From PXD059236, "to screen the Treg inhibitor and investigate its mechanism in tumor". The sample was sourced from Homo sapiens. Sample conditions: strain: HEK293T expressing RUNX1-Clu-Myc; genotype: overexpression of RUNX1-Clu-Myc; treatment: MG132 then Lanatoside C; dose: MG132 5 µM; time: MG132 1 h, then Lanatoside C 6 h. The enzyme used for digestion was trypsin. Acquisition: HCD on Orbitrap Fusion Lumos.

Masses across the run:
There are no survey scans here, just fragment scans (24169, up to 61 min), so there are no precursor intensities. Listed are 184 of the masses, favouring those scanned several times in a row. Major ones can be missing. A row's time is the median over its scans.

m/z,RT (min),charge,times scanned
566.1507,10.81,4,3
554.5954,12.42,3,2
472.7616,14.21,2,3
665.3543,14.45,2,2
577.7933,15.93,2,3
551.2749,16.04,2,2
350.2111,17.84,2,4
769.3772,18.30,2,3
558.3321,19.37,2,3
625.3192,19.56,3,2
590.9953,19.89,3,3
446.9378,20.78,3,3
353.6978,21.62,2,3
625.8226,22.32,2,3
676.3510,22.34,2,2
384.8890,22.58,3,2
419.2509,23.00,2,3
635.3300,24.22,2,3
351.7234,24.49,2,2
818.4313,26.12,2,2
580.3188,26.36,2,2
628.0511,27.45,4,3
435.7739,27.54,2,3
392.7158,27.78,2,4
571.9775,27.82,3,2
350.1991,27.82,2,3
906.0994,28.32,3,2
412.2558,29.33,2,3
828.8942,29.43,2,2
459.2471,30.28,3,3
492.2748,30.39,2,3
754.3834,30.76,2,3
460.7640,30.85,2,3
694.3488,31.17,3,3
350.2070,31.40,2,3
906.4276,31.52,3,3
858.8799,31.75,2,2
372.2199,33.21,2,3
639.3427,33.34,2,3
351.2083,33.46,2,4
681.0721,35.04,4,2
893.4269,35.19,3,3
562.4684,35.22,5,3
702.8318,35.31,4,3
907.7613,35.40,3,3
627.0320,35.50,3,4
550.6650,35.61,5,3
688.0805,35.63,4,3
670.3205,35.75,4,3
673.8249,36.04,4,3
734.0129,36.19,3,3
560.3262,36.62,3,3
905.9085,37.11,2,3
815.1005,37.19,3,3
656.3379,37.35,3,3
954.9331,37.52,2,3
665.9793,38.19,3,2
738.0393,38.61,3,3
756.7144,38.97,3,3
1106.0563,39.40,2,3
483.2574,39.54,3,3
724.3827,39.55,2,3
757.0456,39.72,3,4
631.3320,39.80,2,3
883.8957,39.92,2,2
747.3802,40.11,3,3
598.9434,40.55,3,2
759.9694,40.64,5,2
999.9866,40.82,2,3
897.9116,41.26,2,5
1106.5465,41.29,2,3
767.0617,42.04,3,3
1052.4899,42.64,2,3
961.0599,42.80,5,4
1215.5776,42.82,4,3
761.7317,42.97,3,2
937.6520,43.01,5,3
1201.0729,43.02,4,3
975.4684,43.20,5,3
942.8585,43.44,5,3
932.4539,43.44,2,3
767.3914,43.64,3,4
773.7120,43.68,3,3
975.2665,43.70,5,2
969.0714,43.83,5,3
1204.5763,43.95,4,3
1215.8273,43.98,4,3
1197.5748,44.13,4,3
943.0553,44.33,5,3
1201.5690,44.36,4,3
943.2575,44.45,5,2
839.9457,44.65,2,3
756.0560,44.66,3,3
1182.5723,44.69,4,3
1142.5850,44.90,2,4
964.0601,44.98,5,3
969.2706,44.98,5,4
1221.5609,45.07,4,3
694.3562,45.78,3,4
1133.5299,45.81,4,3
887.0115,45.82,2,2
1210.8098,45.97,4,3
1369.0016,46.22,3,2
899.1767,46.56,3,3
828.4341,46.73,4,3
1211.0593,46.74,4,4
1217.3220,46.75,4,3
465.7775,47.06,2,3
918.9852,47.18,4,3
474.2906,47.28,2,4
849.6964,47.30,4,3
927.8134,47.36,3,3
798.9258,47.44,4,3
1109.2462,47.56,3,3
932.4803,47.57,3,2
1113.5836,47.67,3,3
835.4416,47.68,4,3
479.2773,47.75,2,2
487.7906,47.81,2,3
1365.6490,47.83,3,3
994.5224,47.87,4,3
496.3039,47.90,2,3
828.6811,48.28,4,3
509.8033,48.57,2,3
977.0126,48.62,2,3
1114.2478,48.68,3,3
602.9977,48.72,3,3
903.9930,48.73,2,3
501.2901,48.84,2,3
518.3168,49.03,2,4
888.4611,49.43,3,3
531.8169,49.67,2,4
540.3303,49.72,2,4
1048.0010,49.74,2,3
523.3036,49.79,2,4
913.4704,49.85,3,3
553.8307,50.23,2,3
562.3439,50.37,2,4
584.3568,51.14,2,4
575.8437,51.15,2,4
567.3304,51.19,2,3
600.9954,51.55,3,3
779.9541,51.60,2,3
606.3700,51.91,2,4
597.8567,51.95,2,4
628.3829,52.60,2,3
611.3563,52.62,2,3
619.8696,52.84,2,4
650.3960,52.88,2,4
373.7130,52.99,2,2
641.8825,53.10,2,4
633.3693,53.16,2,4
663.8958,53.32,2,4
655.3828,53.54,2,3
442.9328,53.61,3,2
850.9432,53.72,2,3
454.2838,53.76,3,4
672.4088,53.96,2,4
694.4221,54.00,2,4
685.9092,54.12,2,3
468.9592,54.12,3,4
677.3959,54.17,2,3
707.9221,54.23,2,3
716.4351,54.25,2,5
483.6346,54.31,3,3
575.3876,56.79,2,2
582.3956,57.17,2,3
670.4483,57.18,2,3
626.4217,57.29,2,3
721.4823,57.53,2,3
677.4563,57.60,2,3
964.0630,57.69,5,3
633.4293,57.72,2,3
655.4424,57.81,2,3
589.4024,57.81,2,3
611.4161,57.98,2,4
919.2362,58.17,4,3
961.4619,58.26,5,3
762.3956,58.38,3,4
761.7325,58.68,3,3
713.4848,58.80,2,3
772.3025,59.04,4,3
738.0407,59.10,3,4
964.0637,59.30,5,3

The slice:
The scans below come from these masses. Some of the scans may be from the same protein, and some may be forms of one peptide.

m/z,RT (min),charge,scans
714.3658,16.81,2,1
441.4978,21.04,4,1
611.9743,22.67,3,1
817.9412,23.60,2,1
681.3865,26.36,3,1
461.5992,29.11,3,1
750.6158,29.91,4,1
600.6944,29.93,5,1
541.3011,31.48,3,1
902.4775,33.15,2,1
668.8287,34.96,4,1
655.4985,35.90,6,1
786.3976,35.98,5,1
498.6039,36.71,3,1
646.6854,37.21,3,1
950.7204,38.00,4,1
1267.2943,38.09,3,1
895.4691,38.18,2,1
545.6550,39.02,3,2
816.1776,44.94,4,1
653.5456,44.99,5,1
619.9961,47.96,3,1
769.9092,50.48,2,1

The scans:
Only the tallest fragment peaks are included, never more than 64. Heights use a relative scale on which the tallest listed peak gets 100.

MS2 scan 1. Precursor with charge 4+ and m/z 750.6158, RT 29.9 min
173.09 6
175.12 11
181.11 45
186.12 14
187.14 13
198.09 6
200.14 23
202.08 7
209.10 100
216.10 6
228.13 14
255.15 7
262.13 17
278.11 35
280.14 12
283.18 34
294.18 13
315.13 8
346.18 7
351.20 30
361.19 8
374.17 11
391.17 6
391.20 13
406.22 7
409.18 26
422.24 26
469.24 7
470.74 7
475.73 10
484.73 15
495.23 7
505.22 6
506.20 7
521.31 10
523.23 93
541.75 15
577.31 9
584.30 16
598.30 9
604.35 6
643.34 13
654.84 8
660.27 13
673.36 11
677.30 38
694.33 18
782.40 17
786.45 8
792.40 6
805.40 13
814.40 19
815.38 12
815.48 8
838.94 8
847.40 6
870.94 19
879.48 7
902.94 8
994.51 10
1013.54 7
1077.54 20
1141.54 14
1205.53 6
What each peak is:
mz,ion
294.18,y2 +FK
351.20,y3 +G
422.24,y4 +A
521.31,y5 +V
815.38,y7 +MM[Dioxidation]
1205.53,y10 +M[Oxidation]DK
902.94,y16++
209.10,b2 +HA
280.14,b3 +A
409.18,b4 +E
523.23,b5 +N
677.30,b7 +PG
805.40,b8 +K
484.73,b9++ +Y
541.75,b10++ +N
598.30,b11++ +I
654.84,b12++ +L
1141.54,y10-CH4SO
870.94,y16-CH4SO++
262.13,b3-H2O
505.22,b5-H2O
506.20,b5-NH3
660.27,b7-NH3
475.73,b9-H2O++
181.11,a2
495.23,a5
186.12,GK internal
198.09,TN-H2O internal
200.14,NI-CO internal
216.10,TN internal
228.13,NI internal
278.11,YN internal
283.18,PGK internal
315.13,AEN internal
374.17,GTNT internal
391.17,M[Oxidation]DK internal
391.20,YNI internal
673.36,PGKYNI internal
Ranking:
- HAAENPGKYNILGTNTIM[Oxidation]DKMM[Dioxidation]VAGFK - 45%
- HAAENPGKYNILGTNTIM[Oxidation]DKM[Dioxidation]MVAGFK - 40%
- something else - 15%

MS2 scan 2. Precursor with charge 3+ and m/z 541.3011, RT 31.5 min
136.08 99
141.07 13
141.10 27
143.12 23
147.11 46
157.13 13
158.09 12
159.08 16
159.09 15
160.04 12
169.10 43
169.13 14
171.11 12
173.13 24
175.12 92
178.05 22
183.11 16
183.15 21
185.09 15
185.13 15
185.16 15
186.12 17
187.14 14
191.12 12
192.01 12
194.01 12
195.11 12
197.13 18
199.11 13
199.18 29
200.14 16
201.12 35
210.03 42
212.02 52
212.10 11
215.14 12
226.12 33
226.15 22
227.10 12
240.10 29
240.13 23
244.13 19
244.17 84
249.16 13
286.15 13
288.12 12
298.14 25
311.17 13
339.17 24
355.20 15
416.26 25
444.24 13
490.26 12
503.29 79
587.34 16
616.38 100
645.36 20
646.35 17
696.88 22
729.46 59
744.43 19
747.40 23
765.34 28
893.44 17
What each peak is:
mz,ion
175.12,y1 +R
416.26,y3 +LQ
503.29,y4 +S
616.38,y5 +L
729.46,y6 +L
696.88,y12++
747.40,y13++ +T
765.34,b7
893.44,b8 +K
158.09,y1-NH3
286.15,y2-NH3
288.12,TGE internal
444.24,SDKL internal
Ranking:
- KTGEFSDKLLSLQR - 99%

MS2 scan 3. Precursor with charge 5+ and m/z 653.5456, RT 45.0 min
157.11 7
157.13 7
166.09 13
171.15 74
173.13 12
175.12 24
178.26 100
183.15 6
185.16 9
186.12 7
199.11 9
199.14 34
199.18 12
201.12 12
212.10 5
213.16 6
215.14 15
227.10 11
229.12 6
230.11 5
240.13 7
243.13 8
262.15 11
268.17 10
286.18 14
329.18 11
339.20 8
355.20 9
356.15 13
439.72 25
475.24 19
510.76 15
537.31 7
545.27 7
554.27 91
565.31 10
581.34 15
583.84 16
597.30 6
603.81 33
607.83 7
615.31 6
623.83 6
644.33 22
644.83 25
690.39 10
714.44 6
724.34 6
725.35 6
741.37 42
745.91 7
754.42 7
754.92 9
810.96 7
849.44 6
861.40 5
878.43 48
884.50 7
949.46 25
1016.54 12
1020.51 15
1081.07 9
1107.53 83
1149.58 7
What each peak is:
mz,ion
186.12,y5+++
583.84,y10++
690.39,y12++ +NV
754.42,y13++ +Q
810.96,y14++ +I
884.50,y15++ +F
1016.54,y17++ +YT
1081.07,y18++ +E
355.20,b3 +EKP
745.91,y13-NH3++
240.13,b2-H2O
754.92,y13++ iso1
Ranking:
- EKPYFPIPEEYTFIQNVPLEDRVRGPK isolated at M+2 - 90%

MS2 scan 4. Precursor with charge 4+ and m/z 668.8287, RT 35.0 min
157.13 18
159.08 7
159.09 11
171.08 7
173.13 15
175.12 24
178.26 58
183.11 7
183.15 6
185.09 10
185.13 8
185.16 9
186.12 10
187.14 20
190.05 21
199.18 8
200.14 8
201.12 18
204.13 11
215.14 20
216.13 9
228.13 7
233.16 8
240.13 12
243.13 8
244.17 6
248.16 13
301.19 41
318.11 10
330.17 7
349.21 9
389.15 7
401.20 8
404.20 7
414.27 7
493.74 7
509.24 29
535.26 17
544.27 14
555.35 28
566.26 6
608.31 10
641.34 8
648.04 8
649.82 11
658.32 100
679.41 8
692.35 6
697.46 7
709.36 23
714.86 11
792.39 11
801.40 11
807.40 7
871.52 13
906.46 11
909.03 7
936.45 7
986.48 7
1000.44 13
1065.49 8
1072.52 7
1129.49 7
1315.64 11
What each peak is:
mz,ion
248.16,y2 +TK
349.21,y3 +T
509.24,y4 +C[Carbamidomethyl]
608.31,y5 +V
709.36,y6 +T
1000.44,y9 +GSM[Oxidation]
1129.49,y10 +E
792.39,y14++
185.13,b2 +AL
801.40,b7
401.20,b7++
986.48,b9 +NA
493.74,b9++
544.27,b10++ +T
1315.64,b12 +LD
658.32,b12++
714.86,b13++ +L
936.45,y9-CH4SO
1065.49,y10-CH4SO
535.26,b10-H2O++
649.82,b12-NH3++
157.13,a2
330.17,TLD internal
Ranking:
- ALNEHHVNATLDLIEGSM[Oxidation]TVC[Carbamidomethyl]TTK isolated at M+2 - 99%

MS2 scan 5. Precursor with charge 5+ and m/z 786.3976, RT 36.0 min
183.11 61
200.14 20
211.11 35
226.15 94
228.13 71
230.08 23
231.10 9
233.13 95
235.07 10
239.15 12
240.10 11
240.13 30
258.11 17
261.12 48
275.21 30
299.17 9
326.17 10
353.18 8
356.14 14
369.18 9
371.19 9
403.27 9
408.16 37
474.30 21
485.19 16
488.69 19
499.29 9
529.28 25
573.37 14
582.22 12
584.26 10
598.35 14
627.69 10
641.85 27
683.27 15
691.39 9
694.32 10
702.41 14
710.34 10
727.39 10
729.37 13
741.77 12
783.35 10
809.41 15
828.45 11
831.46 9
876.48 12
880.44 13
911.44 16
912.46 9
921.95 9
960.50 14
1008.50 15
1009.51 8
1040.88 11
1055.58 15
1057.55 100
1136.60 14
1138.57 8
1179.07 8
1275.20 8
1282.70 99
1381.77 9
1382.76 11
What each peak is:
mz,ion
275.21,y2 +KK
403.27,y3 +Q
474.30,y4 +A
573.37,y5 +V
702.41,y6 +E
831.46,y7 +E
960.50,y8 +E
1057.55,y9 +P
529.28,y9++
1282.70,y11 +PK
641.85,y11++
1381.77,y12 +V
691.39,y12++
876.48,y15++ +EQI
1055.58,y18++ +TEK
828.45,y21+++ +M[Oxidation]IL
228.13,b2 +IN
211.11,b2-NH3
200.14,a2
299.17,VAQ internal
353.18,EQI-H2O internal
356.14,PEE internal
371.19,EQI internal
408.16,PYM[Oxidation] internal
485.19,PEEE internal
499.29,KEQI internal
582.22,PYM[Oxidation]SS internal
584.26,PEEEV internal
710.34,PKPEEE internal
Ranking:
- INPYM[Oxidation]SSPC[Carbamidomethyl]HIEM[Oxidation]ILTEKEQIVPKPEEEVAQKK - 90%

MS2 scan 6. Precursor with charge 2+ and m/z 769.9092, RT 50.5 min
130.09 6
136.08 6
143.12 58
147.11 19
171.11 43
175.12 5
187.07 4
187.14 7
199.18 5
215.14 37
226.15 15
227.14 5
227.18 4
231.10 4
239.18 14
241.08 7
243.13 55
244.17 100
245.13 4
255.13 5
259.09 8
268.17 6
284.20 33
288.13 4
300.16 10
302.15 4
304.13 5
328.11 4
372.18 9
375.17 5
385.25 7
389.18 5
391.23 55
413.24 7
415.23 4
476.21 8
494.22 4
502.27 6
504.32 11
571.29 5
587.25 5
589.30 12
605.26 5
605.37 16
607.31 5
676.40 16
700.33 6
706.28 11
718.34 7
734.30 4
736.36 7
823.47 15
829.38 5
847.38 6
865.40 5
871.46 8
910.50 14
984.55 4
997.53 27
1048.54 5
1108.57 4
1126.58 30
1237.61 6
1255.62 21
What each peak is:
mz,ion
147.11,y1 +K
244.17,y2 +P
391.23,y3 +F
504.32,y4 +L
605.37,y5 +T
676.40,y6 +A
823.47,y7 +F
910.50,y8 +S
997.53,y9 +S
1126.58,y10 +E
1255.62,y11 +E
171.11,b2 +GL
284.20,b3 +L
413.24,b4 +E
130.09,y1-NH3
226.15,y2-H2O
227.14,y2-NH3
1108.57,y10-H2O
1237.61,y11-H2O
143.12,a2
385.25,a4
187.14,TL-CO internal
199.18,LL-CO internal
215.14,TL internal
227.18,LL internal
231.10,EE-CO internal
241.08,EE-H2O internal
243.13,LE internal
245.13,FP internal
259.09,EE internal
372.18,LEE internal
Ranking:
- GLLEESSFATLFPK - 99%

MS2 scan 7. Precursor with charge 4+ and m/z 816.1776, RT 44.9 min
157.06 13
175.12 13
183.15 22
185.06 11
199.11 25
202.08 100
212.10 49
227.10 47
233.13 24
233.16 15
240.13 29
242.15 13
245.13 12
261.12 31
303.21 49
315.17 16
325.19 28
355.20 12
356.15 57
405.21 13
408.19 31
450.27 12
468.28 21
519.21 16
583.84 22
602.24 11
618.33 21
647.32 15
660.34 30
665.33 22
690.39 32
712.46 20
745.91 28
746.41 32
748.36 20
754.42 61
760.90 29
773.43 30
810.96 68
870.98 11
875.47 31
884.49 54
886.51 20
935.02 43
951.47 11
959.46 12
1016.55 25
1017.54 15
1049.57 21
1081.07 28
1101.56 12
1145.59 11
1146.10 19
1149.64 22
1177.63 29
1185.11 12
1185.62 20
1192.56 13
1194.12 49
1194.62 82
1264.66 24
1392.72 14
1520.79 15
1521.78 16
What each peak is:
mz,ion
712.46,y6
583.84,y10++
690.39,y12++ +NV
754.42,y13++ +Q
810.96,y14++ +I
884.49,y15++ +F
935.02,y16++ +T
1016.55,y17++ +Y
1081.07,y18++ +E
1145.59,y19++ +E
1194.12,y20++ +P
355.20,b3 +EKP
665.33,b5 +YF
875.47,b7 +PI
1101.56,b9 +PE
1149.64,y10-NH3
745.91,y13-NH3++
1185.11,y20-H2O++
240.13,b2-H2O
647.32,b5-H2O
356.15,PEE internal
408.19,PYF internal
519.21,PEEY internal
618.33,PYFPI internal
746.41,y13-NH3++ iso1
1146.10,y19++ iso1
1194.62,y20++ iso1
Ranking:
- EKPYFPIPEEYTFIQNVPLEDRVRGPK - 99%

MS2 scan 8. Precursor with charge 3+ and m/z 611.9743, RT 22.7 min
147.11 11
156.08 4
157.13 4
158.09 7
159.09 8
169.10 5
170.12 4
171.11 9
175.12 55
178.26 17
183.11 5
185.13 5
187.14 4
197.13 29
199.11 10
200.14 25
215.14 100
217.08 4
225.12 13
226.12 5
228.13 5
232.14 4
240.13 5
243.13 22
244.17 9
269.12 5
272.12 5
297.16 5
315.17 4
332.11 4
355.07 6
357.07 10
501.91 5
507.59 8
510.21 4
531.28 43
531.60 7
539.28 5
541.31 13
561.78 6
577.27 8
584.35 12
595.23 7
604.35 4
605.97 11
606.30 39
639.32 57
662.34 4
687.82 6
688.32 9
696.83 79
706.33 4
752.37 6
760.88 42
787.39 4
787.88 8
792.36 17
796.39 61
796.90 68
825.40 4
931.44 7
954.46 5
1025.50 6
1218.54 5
What each peak is:
mz,ion
175.12,y1 +R
577.27,y4 +SWE
792.36,y6 +SQ
531.28,y8++ +LR
639.32,y10++ +SE
696.83,y11++ +D
760.88,y12++ +K
507.59,y12+++
796.39,y13++ +A
243.13,b2 +EL
158.09,y1-NH3
931.44,y7-NH3
687.82,y11-H2O++
688.32,y11-NH3++
752.37,y12-NH3++
787.39,y13-H2O++
787.88,y13-NH3++
225.12,b2-H2O
539.28,b5-H2O
215.14,a2
605.97,prec-H2O+++
606.30,prec-NH3+++
157.13,LA-CO internal
185.13,LA internal
200.14,AK internal
217.08,SE internal
315.17,AKD internal
332.11,DSE internal
159.09,immonium W
796.90,y13++ iso1
Ranking:
- ELAKDSELRSQSWER - 99%

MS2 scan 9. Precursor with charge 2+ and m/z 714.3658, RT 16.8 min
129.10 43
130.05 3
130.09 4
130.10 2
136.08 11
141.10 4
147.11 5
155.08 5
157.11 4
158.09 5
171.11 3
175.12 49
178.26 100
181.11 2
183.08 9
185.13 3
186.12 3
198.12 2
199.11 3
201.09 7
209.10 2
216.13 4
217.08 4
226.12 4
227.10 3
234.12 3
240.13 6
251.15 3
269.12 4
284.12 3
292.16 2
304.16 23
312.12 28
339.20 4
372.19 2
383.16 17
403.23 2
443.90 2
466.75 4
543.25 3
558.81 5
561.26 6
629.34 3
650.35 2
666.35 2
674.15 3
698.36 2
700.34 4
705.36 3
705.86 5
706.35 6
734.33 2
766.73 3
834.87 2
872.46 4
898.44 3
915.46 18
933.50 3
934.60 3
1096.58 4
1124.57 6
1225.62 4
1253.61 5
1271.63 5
What each peak is:
mz,ion
175.12,y1 +R
304.16,y2 +E
561.26,y4 +QE
466.75,y7++ +SKR
558.81,y9++ +AI
183.08,b2 +[Gln->pyro-Glu]-QA
312.12,b3 +E
383.16,b4 +A
1124.57,b10
1253.61,b11 +E
157.11,y1-H2O
158.09,y1-NH3
543.25,y4-H2O
700.34,y5-NH3
915.46,y7-NH3
155.08,a2
284.12,a3
1096.58,a10
1225.62,a11
705.36,prec-H2O++
705.86,prec-H2O++ iso1
Ranking:
- [Gln->pyro-Glu]-QAEAISKRQEER - 99%

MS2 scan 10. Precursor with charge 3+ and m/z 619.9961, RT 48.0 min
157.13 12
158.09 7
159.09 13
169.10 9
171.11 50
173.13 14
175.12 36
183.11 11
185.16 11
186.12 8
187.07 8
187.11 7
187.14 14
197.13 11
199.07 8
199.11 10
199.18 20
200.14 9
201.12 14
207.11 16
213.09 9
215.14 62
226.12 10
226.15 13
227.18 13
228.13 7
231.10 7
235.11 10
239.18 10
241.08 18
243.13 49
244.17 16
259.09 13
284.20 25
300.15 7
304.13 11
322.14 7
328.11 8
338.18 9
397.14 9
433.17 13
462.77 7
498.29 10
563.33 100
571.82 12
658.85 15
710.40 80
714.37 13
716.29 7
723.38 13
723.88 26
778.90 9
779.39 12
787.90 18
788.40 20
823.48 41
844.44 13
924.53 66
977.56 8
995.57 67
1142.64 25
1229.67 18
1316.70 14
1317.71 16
Compared with scan 6, this peptide measures about 319.16 Da heavier. Recurring here: scan 6's b2 and b3. Shifted by that mass: scan 6's y2 to 563.33 (y4 here), y3 to 710.40 (y5 here), y4 to 823.48 (y6 here), y5 to 924.53 (y7 here), y6 to 995.57 (y8 here).
What each peak is:
mz,ion
175.12,y1 +R
338.18,y2 +Y
563.33,y4 +PK
710.40,y5 +F
823.48,y6 +L
924.53,y7 +T
462.77,y7++
995.57,y8 +A
498.29,y8++
1142.64,y9 +F
571.82,y9++
1229.67,y10 +S
1316.70,y11 +S
658.85,y11++
723.38,y12++ +E
787.90,y13++ +E
844.44,y14++ +L
171.11,b2 +GL
284.20,b3 +L
158.09,y1-NH3
977.56,y8-H2O
714.37,y12-H2O++
778.90,y13-H2O++
187.14,TL-CO internal
197.13,TL-H2O internal
199.18,LL-CO internal
207.11,SF-CO internal
215.14,TL internal
226.15,PK internal
227.18,LL internal
231.10,EE-CO internal
235.11,SF internal
241.08,EE-H2O internal
243.13,LE internal
259.09,EE internal
304.13,SSF-H2O internal
322.14,SSF internal
779.39,y13-H2O++ iso1
788.40,y13++ iso1
1317.71,y11 iso1
Ranking:
- GLLEESSFATLFPKYR - 99%

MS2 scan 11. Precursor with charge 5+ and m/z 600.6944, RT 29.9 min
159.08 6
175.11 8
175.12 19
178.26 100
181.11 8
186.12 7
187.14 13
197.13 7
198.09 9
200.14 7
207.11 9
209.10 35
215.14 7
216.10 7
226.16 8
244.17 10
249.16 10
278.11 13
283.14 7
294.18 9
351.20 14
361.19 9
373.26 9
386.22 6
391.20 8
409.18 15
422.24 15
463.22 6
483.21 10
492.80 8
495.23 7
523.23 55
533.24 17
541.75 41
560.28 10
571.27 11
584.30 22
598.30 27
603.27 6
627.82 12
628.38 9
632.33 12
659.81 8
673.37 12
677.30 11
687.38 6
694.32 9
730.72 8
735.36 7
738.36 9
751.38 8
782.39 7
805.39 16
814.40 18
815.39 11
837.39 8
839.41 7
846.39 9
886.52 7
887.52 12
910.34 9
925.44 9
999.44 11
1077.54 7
What each peak is:
mz,ion
294.18,y2 +FK
351.20,y3 +G
422.24,y4 +A
815.39,y7 +MM[Dioxidation]V
603.27,y10++ +M[Oxidation]DK
659.81,y11++ +I
846.39,y15++
209.10,b2 +HA
409.18,b4 +AE
523.23,b5 +N
677.30,b7 +PG
805.39,b8 +K
541.75,b10++ +YN
598.30,b11++ +I
571.27,y10-CH4SO++
627.82,y11-CH4SO++
814.40,y15-CH4SO++
837.39,y15-H2O++
533.24,b10-NH3++
181.11,a2
391.20,YNI internal
560.28,PGKYN internal
673.37,PGKYNI internal
Ranking:
- HAAENPGKYNILGTNTIM[Oxidation]DKMM[Dioxidation]VAGFK - 40%
- HAAENPGKYNILGTNTIM[Oxidation]DKM[Dioxidation]MVAGFK - 40%
- HAAENPGKYNILGTNTIMDKM[Dioxidation]M[Oxidation]VAGFK - 5%

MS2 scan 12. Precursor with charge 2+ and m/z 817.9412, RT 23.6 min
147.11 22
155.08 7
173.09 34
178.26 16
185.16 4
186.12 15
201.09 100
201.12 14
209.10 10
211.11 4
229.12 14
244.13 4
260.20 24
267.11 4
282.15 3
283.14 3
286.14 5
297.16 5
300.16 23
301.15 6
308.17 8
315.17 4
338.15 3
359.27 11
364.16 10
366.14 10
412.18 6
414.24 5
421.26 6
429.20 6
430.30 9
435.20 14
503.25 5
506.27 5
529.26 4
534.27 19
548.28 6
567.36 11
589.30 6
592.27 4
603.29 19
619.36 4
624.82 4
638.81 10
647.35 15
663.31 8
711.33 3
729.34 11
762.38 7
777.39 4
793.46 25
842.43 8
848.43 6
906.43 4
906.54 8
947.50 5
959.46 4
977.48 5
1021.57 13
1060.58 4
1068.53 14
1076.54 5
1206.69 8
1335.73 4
What each peak is:
mz,ion
147.11,y1 +K
260.20,y2 +L
359.27,y3 +V
430.30,y4 +A
567.36,y5 +H
793.46,y7 +PE
906.54,y8 +L
1021.57,y9 +D
1206.69,y11 +GK
1335.73,y12 +E
201.09,b2 +AE
300.16,b3 +V
429.20,b4 +E
729.34,b7 +GKD
842.43,b8 +L
1068.53,b10 +PE
603.29,b11++ +H
638.81,b12++ +A
282.15,b3-H2O
711.33,b7-H2O
173.09,a2
186.12,GK internal
201.12,EV-CO internal
209.10,HA internal
211.11,EV-H2O internal
229.12,EV internal
244.13,KD internal
267.11,EH internal
286.14,VEG internal
297.16,EGK-H2O internal
301.15,GKD internal
308.17,HAV internal
315.17,EGK internal
338.15,EHA internal
364.16,PEH internal
414.24,VEGK internal
421.26,HAVL internal
435.20,PEHA internal
534.27,PEHAV internal
647.35,PEHAVL internal
Ranking:
- AEVEGKDLPEHAVLK - 99%

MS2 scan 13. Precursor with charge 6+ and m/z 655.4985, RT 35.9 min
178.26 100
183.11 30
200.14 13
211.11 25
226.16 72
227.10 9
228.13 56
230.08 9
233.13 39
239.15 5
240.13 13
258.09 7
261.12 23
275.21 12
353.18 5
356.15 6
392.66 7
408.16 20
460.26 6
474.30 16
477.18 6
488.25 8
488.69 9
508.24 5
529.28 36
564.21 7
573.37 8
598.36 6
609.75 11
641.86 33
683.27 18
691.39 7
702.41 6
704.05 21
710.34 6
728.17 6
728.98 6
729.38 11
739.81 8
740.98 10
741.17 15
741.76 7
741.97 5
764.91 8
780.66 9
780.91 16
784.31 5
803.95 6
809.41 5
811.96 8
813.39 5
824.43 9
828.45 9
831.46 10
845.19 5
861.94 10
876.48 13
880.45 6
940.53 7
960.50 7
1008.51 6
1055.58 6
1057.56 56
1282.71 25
The same neutral mass as scan 5, at another charge and at about the same time. Shared peaks include scan 5's y9, y9++, y11, y11++, y12++, y15++, y18++ and y21+++.
What each peak is:
mz,ion
275.21,y2 +KK
474.30,y4 +AQ
573.37,y5 +V
702.41,y6 +E
831.46,y7 +E
960.50,y8 +E
1057.56,y9 +P
529.28,y9++
1282.71,y11 +PK
641.86,y11++
691.39,y12++ +V
811.96,y14++ +QI
876.48,y15++ +E
940.53,y16++ +K
1055.58,y18++ +TE
704.05,y18+++
828.45,y21+++ +M[Oxidation]IL
228.13,b2 +IN
488.25,b4 +PY
211.11,b2-NH3
200.14,a2
460.26,a4
226.16,PK internal
227.10,PE internal
233.13,PY-CO internal
258.09,PC[Carbamidomethyl] internal
261.12,PY internal
356.15,PEE internal
408.16,PYM[Oxidation] internal
508.24,PC[Carbamidomethyl]HI internal
710.34,PKPEEE internal
Ranking:
- INPYM[Oxidation]SSPC[Carbamidomethyl]HIEM[Oxidation]ILTEKEQIVPKPEEEVAQKK - 99%

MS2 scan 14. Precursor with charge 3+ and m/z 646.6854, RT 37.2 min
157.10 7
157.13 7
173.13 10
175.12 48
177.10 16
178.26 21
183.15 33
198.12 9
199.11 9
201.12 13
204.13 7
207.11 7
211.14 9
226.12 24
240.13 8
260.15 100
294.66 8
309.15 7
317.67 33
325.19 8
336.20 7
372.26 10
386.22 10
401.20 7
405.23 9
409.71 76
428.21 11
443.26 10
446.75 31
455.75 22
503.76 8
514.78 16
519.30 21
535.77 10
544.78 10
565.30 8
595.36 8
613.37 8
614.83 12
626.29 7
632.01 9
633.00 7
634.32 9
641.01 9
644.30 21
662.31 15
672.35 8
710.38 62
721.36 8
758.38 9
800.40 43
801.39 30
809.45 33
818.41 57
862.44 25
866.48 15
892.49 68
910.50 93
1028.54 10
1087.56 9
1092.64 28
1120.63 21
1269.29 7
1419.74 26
What each peak is:
mz,ion
175.12,y1 +R
519.30,y4 +STR
260.15,y4++
634.32,y5 +D
317.67,y5++
721.36,y6 +S
818.41,y7 +P
409.71,y7++
1028.54,y9 +PI
514.78,y9++
565.30,y10++ +T
614.83,y11++ +V
672.35,y12++ +D
595.36,b5
710.38,b6 +D
809.45,b7 +V
405.23,b7++
910.50,b8 +T
455.75,b8++
1120.63,b10 +PI
1419.74,b13 +PSD
309.15,y5-NH3++
800.40,y7-H2O
801.39,y7-NH3
401.20,y7-NH3++
336.20,b3-NH3
892.49,b8-H2O
446.75,b8-H2O++
1092.64,a10
641.01,prec-NH3+++
173.13,VT-CO internal
183.15,PI-CO internal
199.11,TP internal
201.12,VT internal
211.14,PI internal
644.30,PSDSTR internal
Ranking:
- [Delta:H(2)C(2)]-IGRIEDVTPIPSDSTRR - 80%
- something else - 20%

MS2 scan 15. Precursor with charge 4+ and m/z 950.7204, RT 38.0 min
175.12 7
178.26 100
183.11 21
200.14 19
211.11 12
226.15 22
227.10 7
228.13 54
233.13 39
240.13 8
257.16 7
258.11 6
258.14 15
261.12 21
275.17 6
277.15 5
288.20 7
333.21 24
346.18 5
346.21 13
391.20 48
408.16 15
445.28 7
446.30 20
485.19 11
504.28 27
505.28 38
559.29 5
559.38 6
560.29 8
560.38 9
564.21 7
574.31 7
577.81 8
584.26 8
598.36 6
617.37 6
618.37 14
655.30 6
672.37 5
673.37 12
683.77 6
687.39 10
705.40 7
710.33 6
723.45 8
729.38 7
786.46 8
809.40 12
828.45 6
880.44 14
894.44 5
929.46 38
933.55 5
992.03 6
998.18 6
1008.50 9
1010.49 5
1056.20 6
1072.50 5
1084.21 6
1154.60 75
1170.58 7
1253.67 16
Against scan 13, this peptide measures about 128.09 Da lighter. The peaks in common include scan 13's b2. Moved by the same mass: that scan's y4 to 346.21 (y3 here), y5 to 445.28 (y4 here), y6 to 574.31 (y5 here), y9 to 929.46 (y8 here), y11 to 1154.60 (y10 here).
What each peak is:
mz,ion
275.17,y2 +QK
346.21,y3 +A
445.28,y4 +V
574.31,y5 +E
929.46,y8 +PEE
1154.60,y10 +PK
577.81,y10++
1253.67,y11 +V
228.13,b2 +IN
257.16,y2-H2O
258.14,y2-NH3
211.11,b2-NH3
200.14,a2
408.16,PYM[Oxidation] internal
485.19,PEEE internal
584.26,PEEEV internal
655.30,PEEEVA internal
710.33,PKPEEE internal
Ranking:
- INPYM[Oxidation]SSPC[Carbamidomethyl]HIEM[Oxidation]ILTEKEQIVPKPEEEVAQK - 90%

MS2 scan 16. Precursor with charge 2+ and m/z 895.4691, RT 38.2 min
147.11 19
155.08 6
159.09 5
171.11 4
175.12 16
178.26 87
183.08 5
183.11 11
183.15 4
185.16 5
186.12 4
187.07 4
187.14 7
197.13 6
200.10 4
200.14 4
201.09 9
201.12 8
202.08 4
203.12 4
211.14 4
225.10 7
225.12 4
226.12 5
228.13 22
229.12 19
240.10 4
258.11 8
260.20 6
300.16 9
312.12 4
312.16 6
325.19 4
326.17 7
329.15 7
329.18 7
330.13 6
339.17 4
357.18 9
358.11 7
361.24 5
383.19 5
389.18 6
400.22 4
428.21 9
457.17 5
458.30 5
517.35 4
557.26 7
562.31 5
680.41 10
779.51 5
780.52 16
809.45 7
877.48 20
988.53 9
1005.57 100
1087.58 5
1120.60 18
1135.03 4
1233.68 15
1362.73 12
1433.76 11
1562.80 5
What each peak is:
mz,ion
147.11,y1 +K
517.35,y4 +TLR
680.41,y5 +Y
809.45,y6 +E
1005.57,y8 +PV
1120.60,y9 +D
1233.68,y10 +L
1362.73,y11 +E
1433.76,y12 +A
1562.80,y13 +E
228.13,b3 +GAV
357.18,b4 +E
428.21,b5 +A
557.26,b6 +E
339.17,b4-H2O
200.14,a3
329.18,a4
400.22,a5
171.11,AV internal
183.08,EA-H2O internal
197.13,PV internal
201.09,EA internal
201.12,VE-CO internal
229.12,VE internal
300.16,AVE internal
312.12,EAE-H2O internal
312.16,DPV internal
326.17,LDP internal
330.13,EAE internal
Ranking:
- GAVEAELDPVEYTLRK - 99%

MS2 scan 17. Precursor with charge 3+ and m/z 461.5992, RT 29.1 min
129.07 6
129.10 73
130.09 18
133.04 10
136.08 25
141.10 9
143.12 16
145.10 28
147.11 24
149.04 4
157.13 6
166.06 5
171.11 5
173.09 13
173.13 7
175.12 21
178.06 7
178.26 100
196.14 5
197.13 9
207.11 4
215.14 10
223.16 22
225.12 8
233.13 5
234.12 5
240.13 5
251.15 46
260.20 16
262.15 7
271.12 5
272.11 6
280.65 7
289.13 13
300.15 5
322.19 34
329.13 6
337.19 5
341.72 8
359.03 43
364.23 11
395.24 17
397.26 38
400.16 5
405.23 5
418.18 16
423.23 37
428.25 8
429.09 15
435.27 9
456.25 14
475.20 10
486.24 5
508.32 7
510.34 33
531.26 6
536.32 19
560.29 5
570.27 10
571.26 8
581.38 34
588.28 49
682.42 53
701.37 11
What each peak is:
mz,ion
147.11,y1 +K
260.20,y2 +I
397.26,y3 +H
510.34,y4 +L
581.38,y5 +A
682.42,y6 +T
341.72,y6++
289.13,b2 +C[Carbamidomethyl]K
418.18,b3 +E
531.26,b4 +L
588.28,b5 +G
701.37,b6 +I
129.10,y1-H2O
130.09,y1-NH3
271.12,b2-H2O
272.11,b2-NH3
400.16,b3-H2O
570.27,b5-H2O
571.26,b5-NH3
133.04,a1
560.29,a5
300.15,ELG internal
322.19,ALH internal
364.23,LHI internal
423.23,TALH internal
428.25,KELG internal
435.27,ALHI internal
Ranking:
- C[Carbamidomethyl]KELGITALHIK - 99%

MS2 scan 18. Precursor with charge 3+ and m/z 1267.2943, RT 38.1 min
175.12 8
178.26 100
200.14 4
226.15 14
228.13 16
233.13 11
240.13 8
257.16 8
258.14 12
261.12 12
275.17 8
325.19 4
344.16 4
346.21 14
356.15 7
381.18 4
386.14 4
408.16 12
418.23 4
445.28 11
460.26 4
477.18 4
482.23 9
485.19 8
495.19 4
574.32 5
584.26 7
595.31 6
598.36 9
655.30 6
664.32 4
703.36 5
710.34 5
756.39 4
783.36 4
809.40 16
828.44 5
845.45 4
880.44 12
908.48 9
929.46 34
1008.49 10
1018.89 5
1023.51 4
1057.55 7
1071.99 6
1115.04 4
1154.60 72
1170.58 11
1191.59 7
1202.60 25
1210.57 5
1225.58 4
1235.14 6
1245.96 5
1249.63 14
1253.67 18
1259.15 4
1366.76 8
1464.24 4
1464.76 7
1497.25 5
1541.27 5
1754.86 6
The same neutral mass as scan 15, at another charge and at about the same time. The peaks in common include that scan's b2, y2, y3, y4, y5, y8, y10 and y11.
What each peak is:
mz,ion
275.17,y2 +QK
346.21,y3 +A
445.28,y4 +V
574.32,y5 +E
703.36,y6 +E
929.46,y8 +PE
1057.55,y9 +K
1154.60,y10 +P
1253.67,y11 +V
1366.76,y12 +I
228.13,b2 +IN
325.19,b3 +P
257.16,y2-H2O
258.14,y2-NH3
200.14,a2
1245.96,prec-CH4SO+++
356.15,PEE internal
408.16,PYM[Oxidation] internal
485.19,PEEE internal
495.19,PYM[Oxidation]S internal
584.26,PEEEV internal
655.30,PEEEVA internal
710.34,PKPEEE internal
Ranking:
- INPYM[Oxidation]SSPC[Carbamidomethyl]HIEM[Oxidation]ILTEKEQIVPKPEEEVAQK - 90%

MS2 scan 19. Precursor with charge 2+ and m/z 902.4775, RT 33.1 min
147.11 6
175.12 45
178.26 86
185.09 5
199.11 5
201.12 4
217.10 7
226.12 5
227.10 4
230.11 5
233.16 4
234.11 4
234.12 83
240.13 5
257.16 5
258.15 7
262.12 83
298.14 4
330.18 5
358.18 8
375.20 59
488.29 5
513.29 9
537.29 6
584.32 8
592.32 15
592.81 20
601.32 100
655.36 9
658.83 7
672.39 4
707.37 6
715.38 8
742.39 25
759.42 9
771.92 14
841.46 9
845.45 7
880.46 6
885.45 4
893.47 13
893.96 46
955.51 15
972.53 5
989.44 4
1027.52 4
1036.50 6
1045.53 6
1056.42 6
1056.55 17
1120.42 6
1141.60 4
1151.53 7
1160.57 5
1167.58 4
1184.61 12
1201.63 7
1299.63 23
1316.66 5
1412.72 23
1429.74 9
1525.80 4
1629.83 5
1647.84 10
What each peak is:
mz,ion
175.12,y1 +R
672.39,y6
759.42,y7 +S
972.53,y9 +NV
537.29,y10++ +T
1201.63,y11 +Q
601.32,y11++
1316.66,y12 +D
658.83,y12++
1429.74,y13 +L
715.38,y13++
771.92,y14++ +I
845.45,y15++ +F
262.12,b2 +NF
375.20,b3 +I
488.29,b4 +L
1045.53,b9
1629.83,b15
513.29,y4-NH3
584.32,y5-NH3
655.36,y6-NH3
742.39,y7-NH3
841.46,y8-NH3
955.51,y9-NH3
1056.55,y10-NH3
1184.61,y11-NH3
592.32,y11-H2O++
592.81,y11-NH3++
1299.63,y12-NH3
1412.72,y13-NH3
1525.80,y14-NH3
358.18,b3-NH3
1027.52,b9-H2O
234.12,a2
893.47,prec-H2O++
893.96,prec-NH3++
230.11,QT internal
240.13,VSA-H2O internal
258.15,VSA internal
Ranking:
- NFILDQTNVSAAAQRR - 99%

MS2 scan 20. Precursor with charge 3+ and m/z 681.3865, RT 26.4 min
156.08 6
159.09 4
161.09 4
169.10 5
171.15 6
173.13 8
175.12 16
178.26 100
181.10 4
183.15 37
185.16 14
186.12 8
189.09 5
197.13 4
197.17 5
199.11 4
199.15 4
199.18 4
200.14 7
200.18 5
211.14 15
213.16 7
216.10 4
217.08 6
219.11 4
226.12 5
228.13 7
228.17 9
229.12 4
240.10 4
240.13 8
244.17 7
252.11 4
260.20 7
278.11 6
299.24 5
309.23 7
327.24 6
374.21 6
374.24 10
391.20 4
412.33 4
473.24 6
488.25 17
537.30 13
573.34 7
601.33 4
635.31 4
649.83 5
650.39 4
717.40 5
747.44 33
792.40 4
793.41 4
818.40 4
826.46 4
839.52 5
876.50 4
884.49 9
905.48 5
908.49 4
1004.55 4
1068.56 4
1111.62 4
What each peak is:
mz,ion
260.20,y2 +IK
374.24,y3 +N
537.30,y4 +Y
650.39,y5 +I
747.44,y6 +P
884.49,y7 +H
1111.62,y9 +NI
228.17,b2 +KV
327.24,b3 +V
793.41,y13-NH3++
211.14,b2-NH3
309.23,b3-H2O
200.18,a2
299.24,a3
391.20,IYN internal
488.25,PIYN internal
601.33,PIYNI internal
Ranking:
- KVVLDTM[Oxidation]KNIHPIYNIK - 99%

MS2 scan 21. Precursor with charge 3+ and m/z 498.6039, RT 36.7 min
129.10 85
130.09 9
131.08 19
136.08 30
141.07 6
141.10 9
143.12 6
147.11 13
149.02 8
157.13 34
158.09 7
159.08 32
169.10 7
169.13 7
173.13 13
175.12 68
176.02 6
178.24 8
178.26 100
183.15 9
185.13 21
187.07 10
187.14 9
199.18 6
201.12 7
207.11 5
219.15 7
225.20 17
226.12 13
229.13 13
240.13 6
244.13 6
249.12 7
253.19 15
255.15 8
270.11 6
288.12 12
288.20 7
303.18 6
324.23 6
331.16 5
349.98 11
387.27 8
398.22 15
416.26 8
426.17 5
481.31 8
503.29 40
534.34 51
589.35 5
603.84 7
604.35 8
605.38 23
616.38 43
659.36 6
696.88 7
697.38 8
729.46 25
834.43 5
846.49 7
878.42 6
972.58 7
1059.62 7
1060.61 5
Compared with scan 2, the neutral mass is about 128.09 Da lighter. The peaks in common include that scan's y1, y3, y4, y5, y6 and y12++.
What each peak is:
mz,ion
175.12,y1 +R
303.18,y2 +Q
416.26,y3 +L
503.29,y4 +S
616.38,y5 +L
729.46,y6 +L
972.58,y8 +DK
1059.62,y9 +S
603.84,y10++ +F
696.88,y12++ +GE
159.08,b2 +TG
288.12,b3 +E
878.42,b8
158.09,y1-NH3
659.36,y11-H2O++
141.07,b2-H2O
270.11,b3-H2O
131.08,a2
331.16,SDK internal
604.35,y10++ iso1
697.38,y12++ iso1
Ranking:
- TGEFSDKLLSLQR - 99%

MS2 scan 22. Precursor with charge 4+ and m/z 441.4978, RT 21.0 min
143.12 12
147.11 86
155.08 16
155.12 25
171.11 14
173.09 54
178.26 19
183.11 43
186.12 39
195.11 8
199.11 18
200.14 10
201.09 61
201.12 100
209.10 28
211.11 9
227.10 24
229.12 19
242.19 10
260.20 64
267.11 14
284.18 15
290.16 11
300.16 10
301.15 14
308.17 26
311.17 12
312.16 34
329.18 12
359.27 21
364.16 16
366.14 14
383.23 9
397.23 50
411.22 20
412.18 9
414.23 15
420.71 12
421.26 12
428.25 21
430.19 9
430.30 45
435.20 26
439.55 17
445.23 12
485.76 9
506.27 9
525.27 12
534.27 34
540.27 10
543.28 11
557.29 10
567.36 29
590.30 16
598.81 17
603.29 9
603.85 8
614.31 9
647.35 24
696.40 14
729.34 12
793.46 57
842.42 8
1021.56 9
Relative to scan 12, the neutral mass is about 128.09 Da heavier. The peaks in common include scan 12's y1, y2, y3, y4, y5, y7 and y9. Moved by the same mass: scan 12's b2 to 329.18 (b3 here), b3 to 428.25 (b4 here), b4 to 557.29 (b5 here).
What each peak is:
mz,ion
147.11,y1 +K
260.20,y2 +L
359.27,y3 +V
430.30,y4 +A
567.36,y5 +H
284.18,y5++
696.40,y6 +E
793.46,y7 +P
397.23,y7++
1021.56,y9 +DL
603.85,y11++ +GK
200.14,b2 +KA
329.18,b3 +E
428.25,b4 +V
557.29,b5 +E
614.31,b6 +G
485.76,b9++ +KDL
598.81,b11++ +PE
445.23,b12+++ +H
242.19,y2-H2O
183.11,b2-NH3
311.17,b3-H2O
312.16,b3-NH3
411.22,b4-NH3
540.27,b5-NH3
420.71,b8-NH3++
590.30,b11-NH3++
143.12,AV-CO internal
171.11,AV internal
173.09,AE-CO internal
186.12,GK internal
199.11,PE-CO internal
201.09,AE internal
201.12,EV-CO internal
209.10,HA internal
211.11,EV-H2O internal
227.10,PE internal
229.12,EV internal
267.11,EH internal
300.16,AEV internal
301.15,GKD internal
308.17,HAV internal
364.16,PEH internal
414.23,VEGK internal
421.26,HAVL internal
430.19,EGKD internal
435.20,PEHA internal
534.27,PEHAV internal
647.35,PEHAVL internal
Ranking:
- KAEVEGKDLPEHAVLK - 99%

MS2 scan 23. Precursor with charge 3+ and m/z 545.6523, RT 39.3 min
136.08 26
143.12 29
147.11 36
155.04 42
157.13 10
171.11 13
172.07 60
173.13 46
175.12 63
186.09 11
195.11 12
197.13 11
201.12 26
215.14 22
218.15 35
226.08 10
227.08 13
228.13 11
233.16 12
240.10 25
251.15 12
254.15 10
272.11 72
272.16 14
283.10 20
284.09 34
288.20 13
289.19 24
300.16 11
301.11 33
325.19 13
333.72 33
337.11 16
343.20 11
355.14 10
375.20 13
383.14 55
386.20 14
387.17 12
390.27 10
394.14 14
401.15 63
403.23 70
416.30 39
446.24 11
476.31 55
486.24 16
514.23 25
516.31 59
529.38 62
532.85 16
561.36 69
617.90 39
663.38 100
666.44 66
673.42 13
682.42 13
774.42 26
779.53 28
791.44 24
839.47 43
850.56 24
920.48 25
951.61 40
What each peak is:
mz,ion
175.12,y1 +R
288.20,y2 +L
416.30,y3 +K
529.38,y4 +I
666.44,y5 +H
333.72,y5++
779.53,y6 +L
390.27,y6++
850.56,y7 +A
951.61,y8 +T
476.31,y8++
532.85,y9++ +I
561.36,y10++ +G
617.90,y11++ +L
682.42,y12++ +E
272.11,b2 +C[Pyro-carbamidomethyl]K
401.15,b3 +E
514.23,b4 +L
673.42,y12-H2O++
383.14,b3-H2O
486.24,a4
143.12,LG-CO internal
171.11,LG internal
197.13,IT-H2O internal
215.14,IT internal
251.15,LH internal
254.15,GIT-H2O internal
272.16,GIT internal
300.16,ELG internal
343.20,GITA internal
Ranking:
- C[Pyro-carbamidomethyl]KELGITALHIKLR - 75%
- something else - 25%

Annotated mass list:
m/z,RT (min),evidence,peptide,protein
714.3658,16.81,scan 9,[Gln->pyro-Glu]-QAEAISKRQEER,KRR1
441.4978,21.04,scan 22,KAEVEGKDLPEHAVLK,HNRNPU
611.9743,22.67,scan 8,ELAKDSELRSQSWER,KRR1
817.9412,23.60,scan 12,AEVEGKDLPEHAVLK,HNRNPU
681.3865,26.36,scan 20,KVVLDTM[Oxidation]KNIHPIYNIK,KRR1
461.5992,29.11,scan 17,C[Carbamidomethyl]KELGITALHIK,RPS14
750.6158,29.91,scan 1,HAAENPGKYNILGTNTIM[Oxidation]DKMM[Dioxidation]VAGFK (site uncertain),HNRNPU
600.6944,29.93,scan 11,HAAENPGKYNILGTNTIM[Oxidation]DKMM[Dioxidation]VAGFK (site uncertain),HNRNPU
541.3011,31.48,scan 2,KTGEFSDKLLSLQR,TRIM26
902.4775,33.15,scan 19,NFILDQTNVSAAAQRR,HNRNPU
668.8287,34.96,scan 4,ALNEHHVNATLDLIEGSM[Oxidation]TVC[Carbamidomethyl]TTK isolated at M+2,KRR1
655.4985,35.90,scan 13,INPYM[Oxidation]SSPC[Carbamidomethyl]HIEM[Oxidation]ILTEKEQIVPKPEEEVAQKK,RPL17
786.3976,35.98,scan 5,INPYM[Oxidation]SSPC[Carbamidomethyl]HIEM[Oxidation]ILTEKEQIVPKPEEEVAQKK,RPL17
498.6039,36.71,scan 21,TGEFSDKLLSLQR,TRIM26
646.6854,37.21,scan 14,[Delta:H(2)C(2)]-IGRIEDVTPIPSDSTRR (uncertain),"RPS14, if the peptide is right"
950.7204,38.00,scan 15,INPYM[Oxidation]SSPC[Carbamidomethyl]HIEM[Oxidation]ILTEKEQIVPKPEEEVAQK,RPL17
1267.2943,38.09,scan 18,INPYM[Oxidation]SSPC[Carbamidomethyl]HIEM[Oxidation]ILTEKEQIVPKPEEEVAQK,RPL17
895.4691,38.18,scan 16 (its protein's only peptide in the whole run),GAVEAELDPVEYTLRK,POP7 (rests on one peptide)
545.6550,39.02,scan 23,C[Pyro-carbamidomethyl]KELGITALHIKLR (uncertain),"RPS14, if the peptide is right"
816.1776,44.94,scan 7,EKPYFPIPEEYTFIQNVPLEDRVRGPK,HNRNPU
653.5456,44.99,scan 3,EKPYFPIPEEYTFIQNVPLEDRVRGPK isolated at M+2,HNRNPU
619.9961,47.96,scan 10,GLLEESSFATLFPKYR,KRR1
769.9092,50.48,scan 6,GLLEESSFATLFPK,KRR1

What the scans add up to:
- Scans 1, 3, 7, 11, 12, 19 and 22: 5 peptides of Heterogeneous nuclear ribonucleoprotein U (HNRNPU, Q00839). These scans cover residues 463-489, 517-543, 576-591 and 620-635 of its 825 residues.
- Scans 2 and 21: 2 peptides of Tripartite motif-containing protein 26 (TRIM26, Q12899). These scans cover residues 282-295 of its 539 residues.
- Scans 4, 6, 8, 9, 10 and 20: 6 peptides of KRR1 small subunit processome component homolog (KRR1, Q13601). These scans cover residues 53-68, 82-105, 204-220, 227-241 and 306-317 of its 381 residues.
- Scans 5, 13, 15 and 18: 2 peptides of Large ribosomal subunit protein uL22 (RPL17, P18621). These scans cover residues 136-168 of its 184 residues.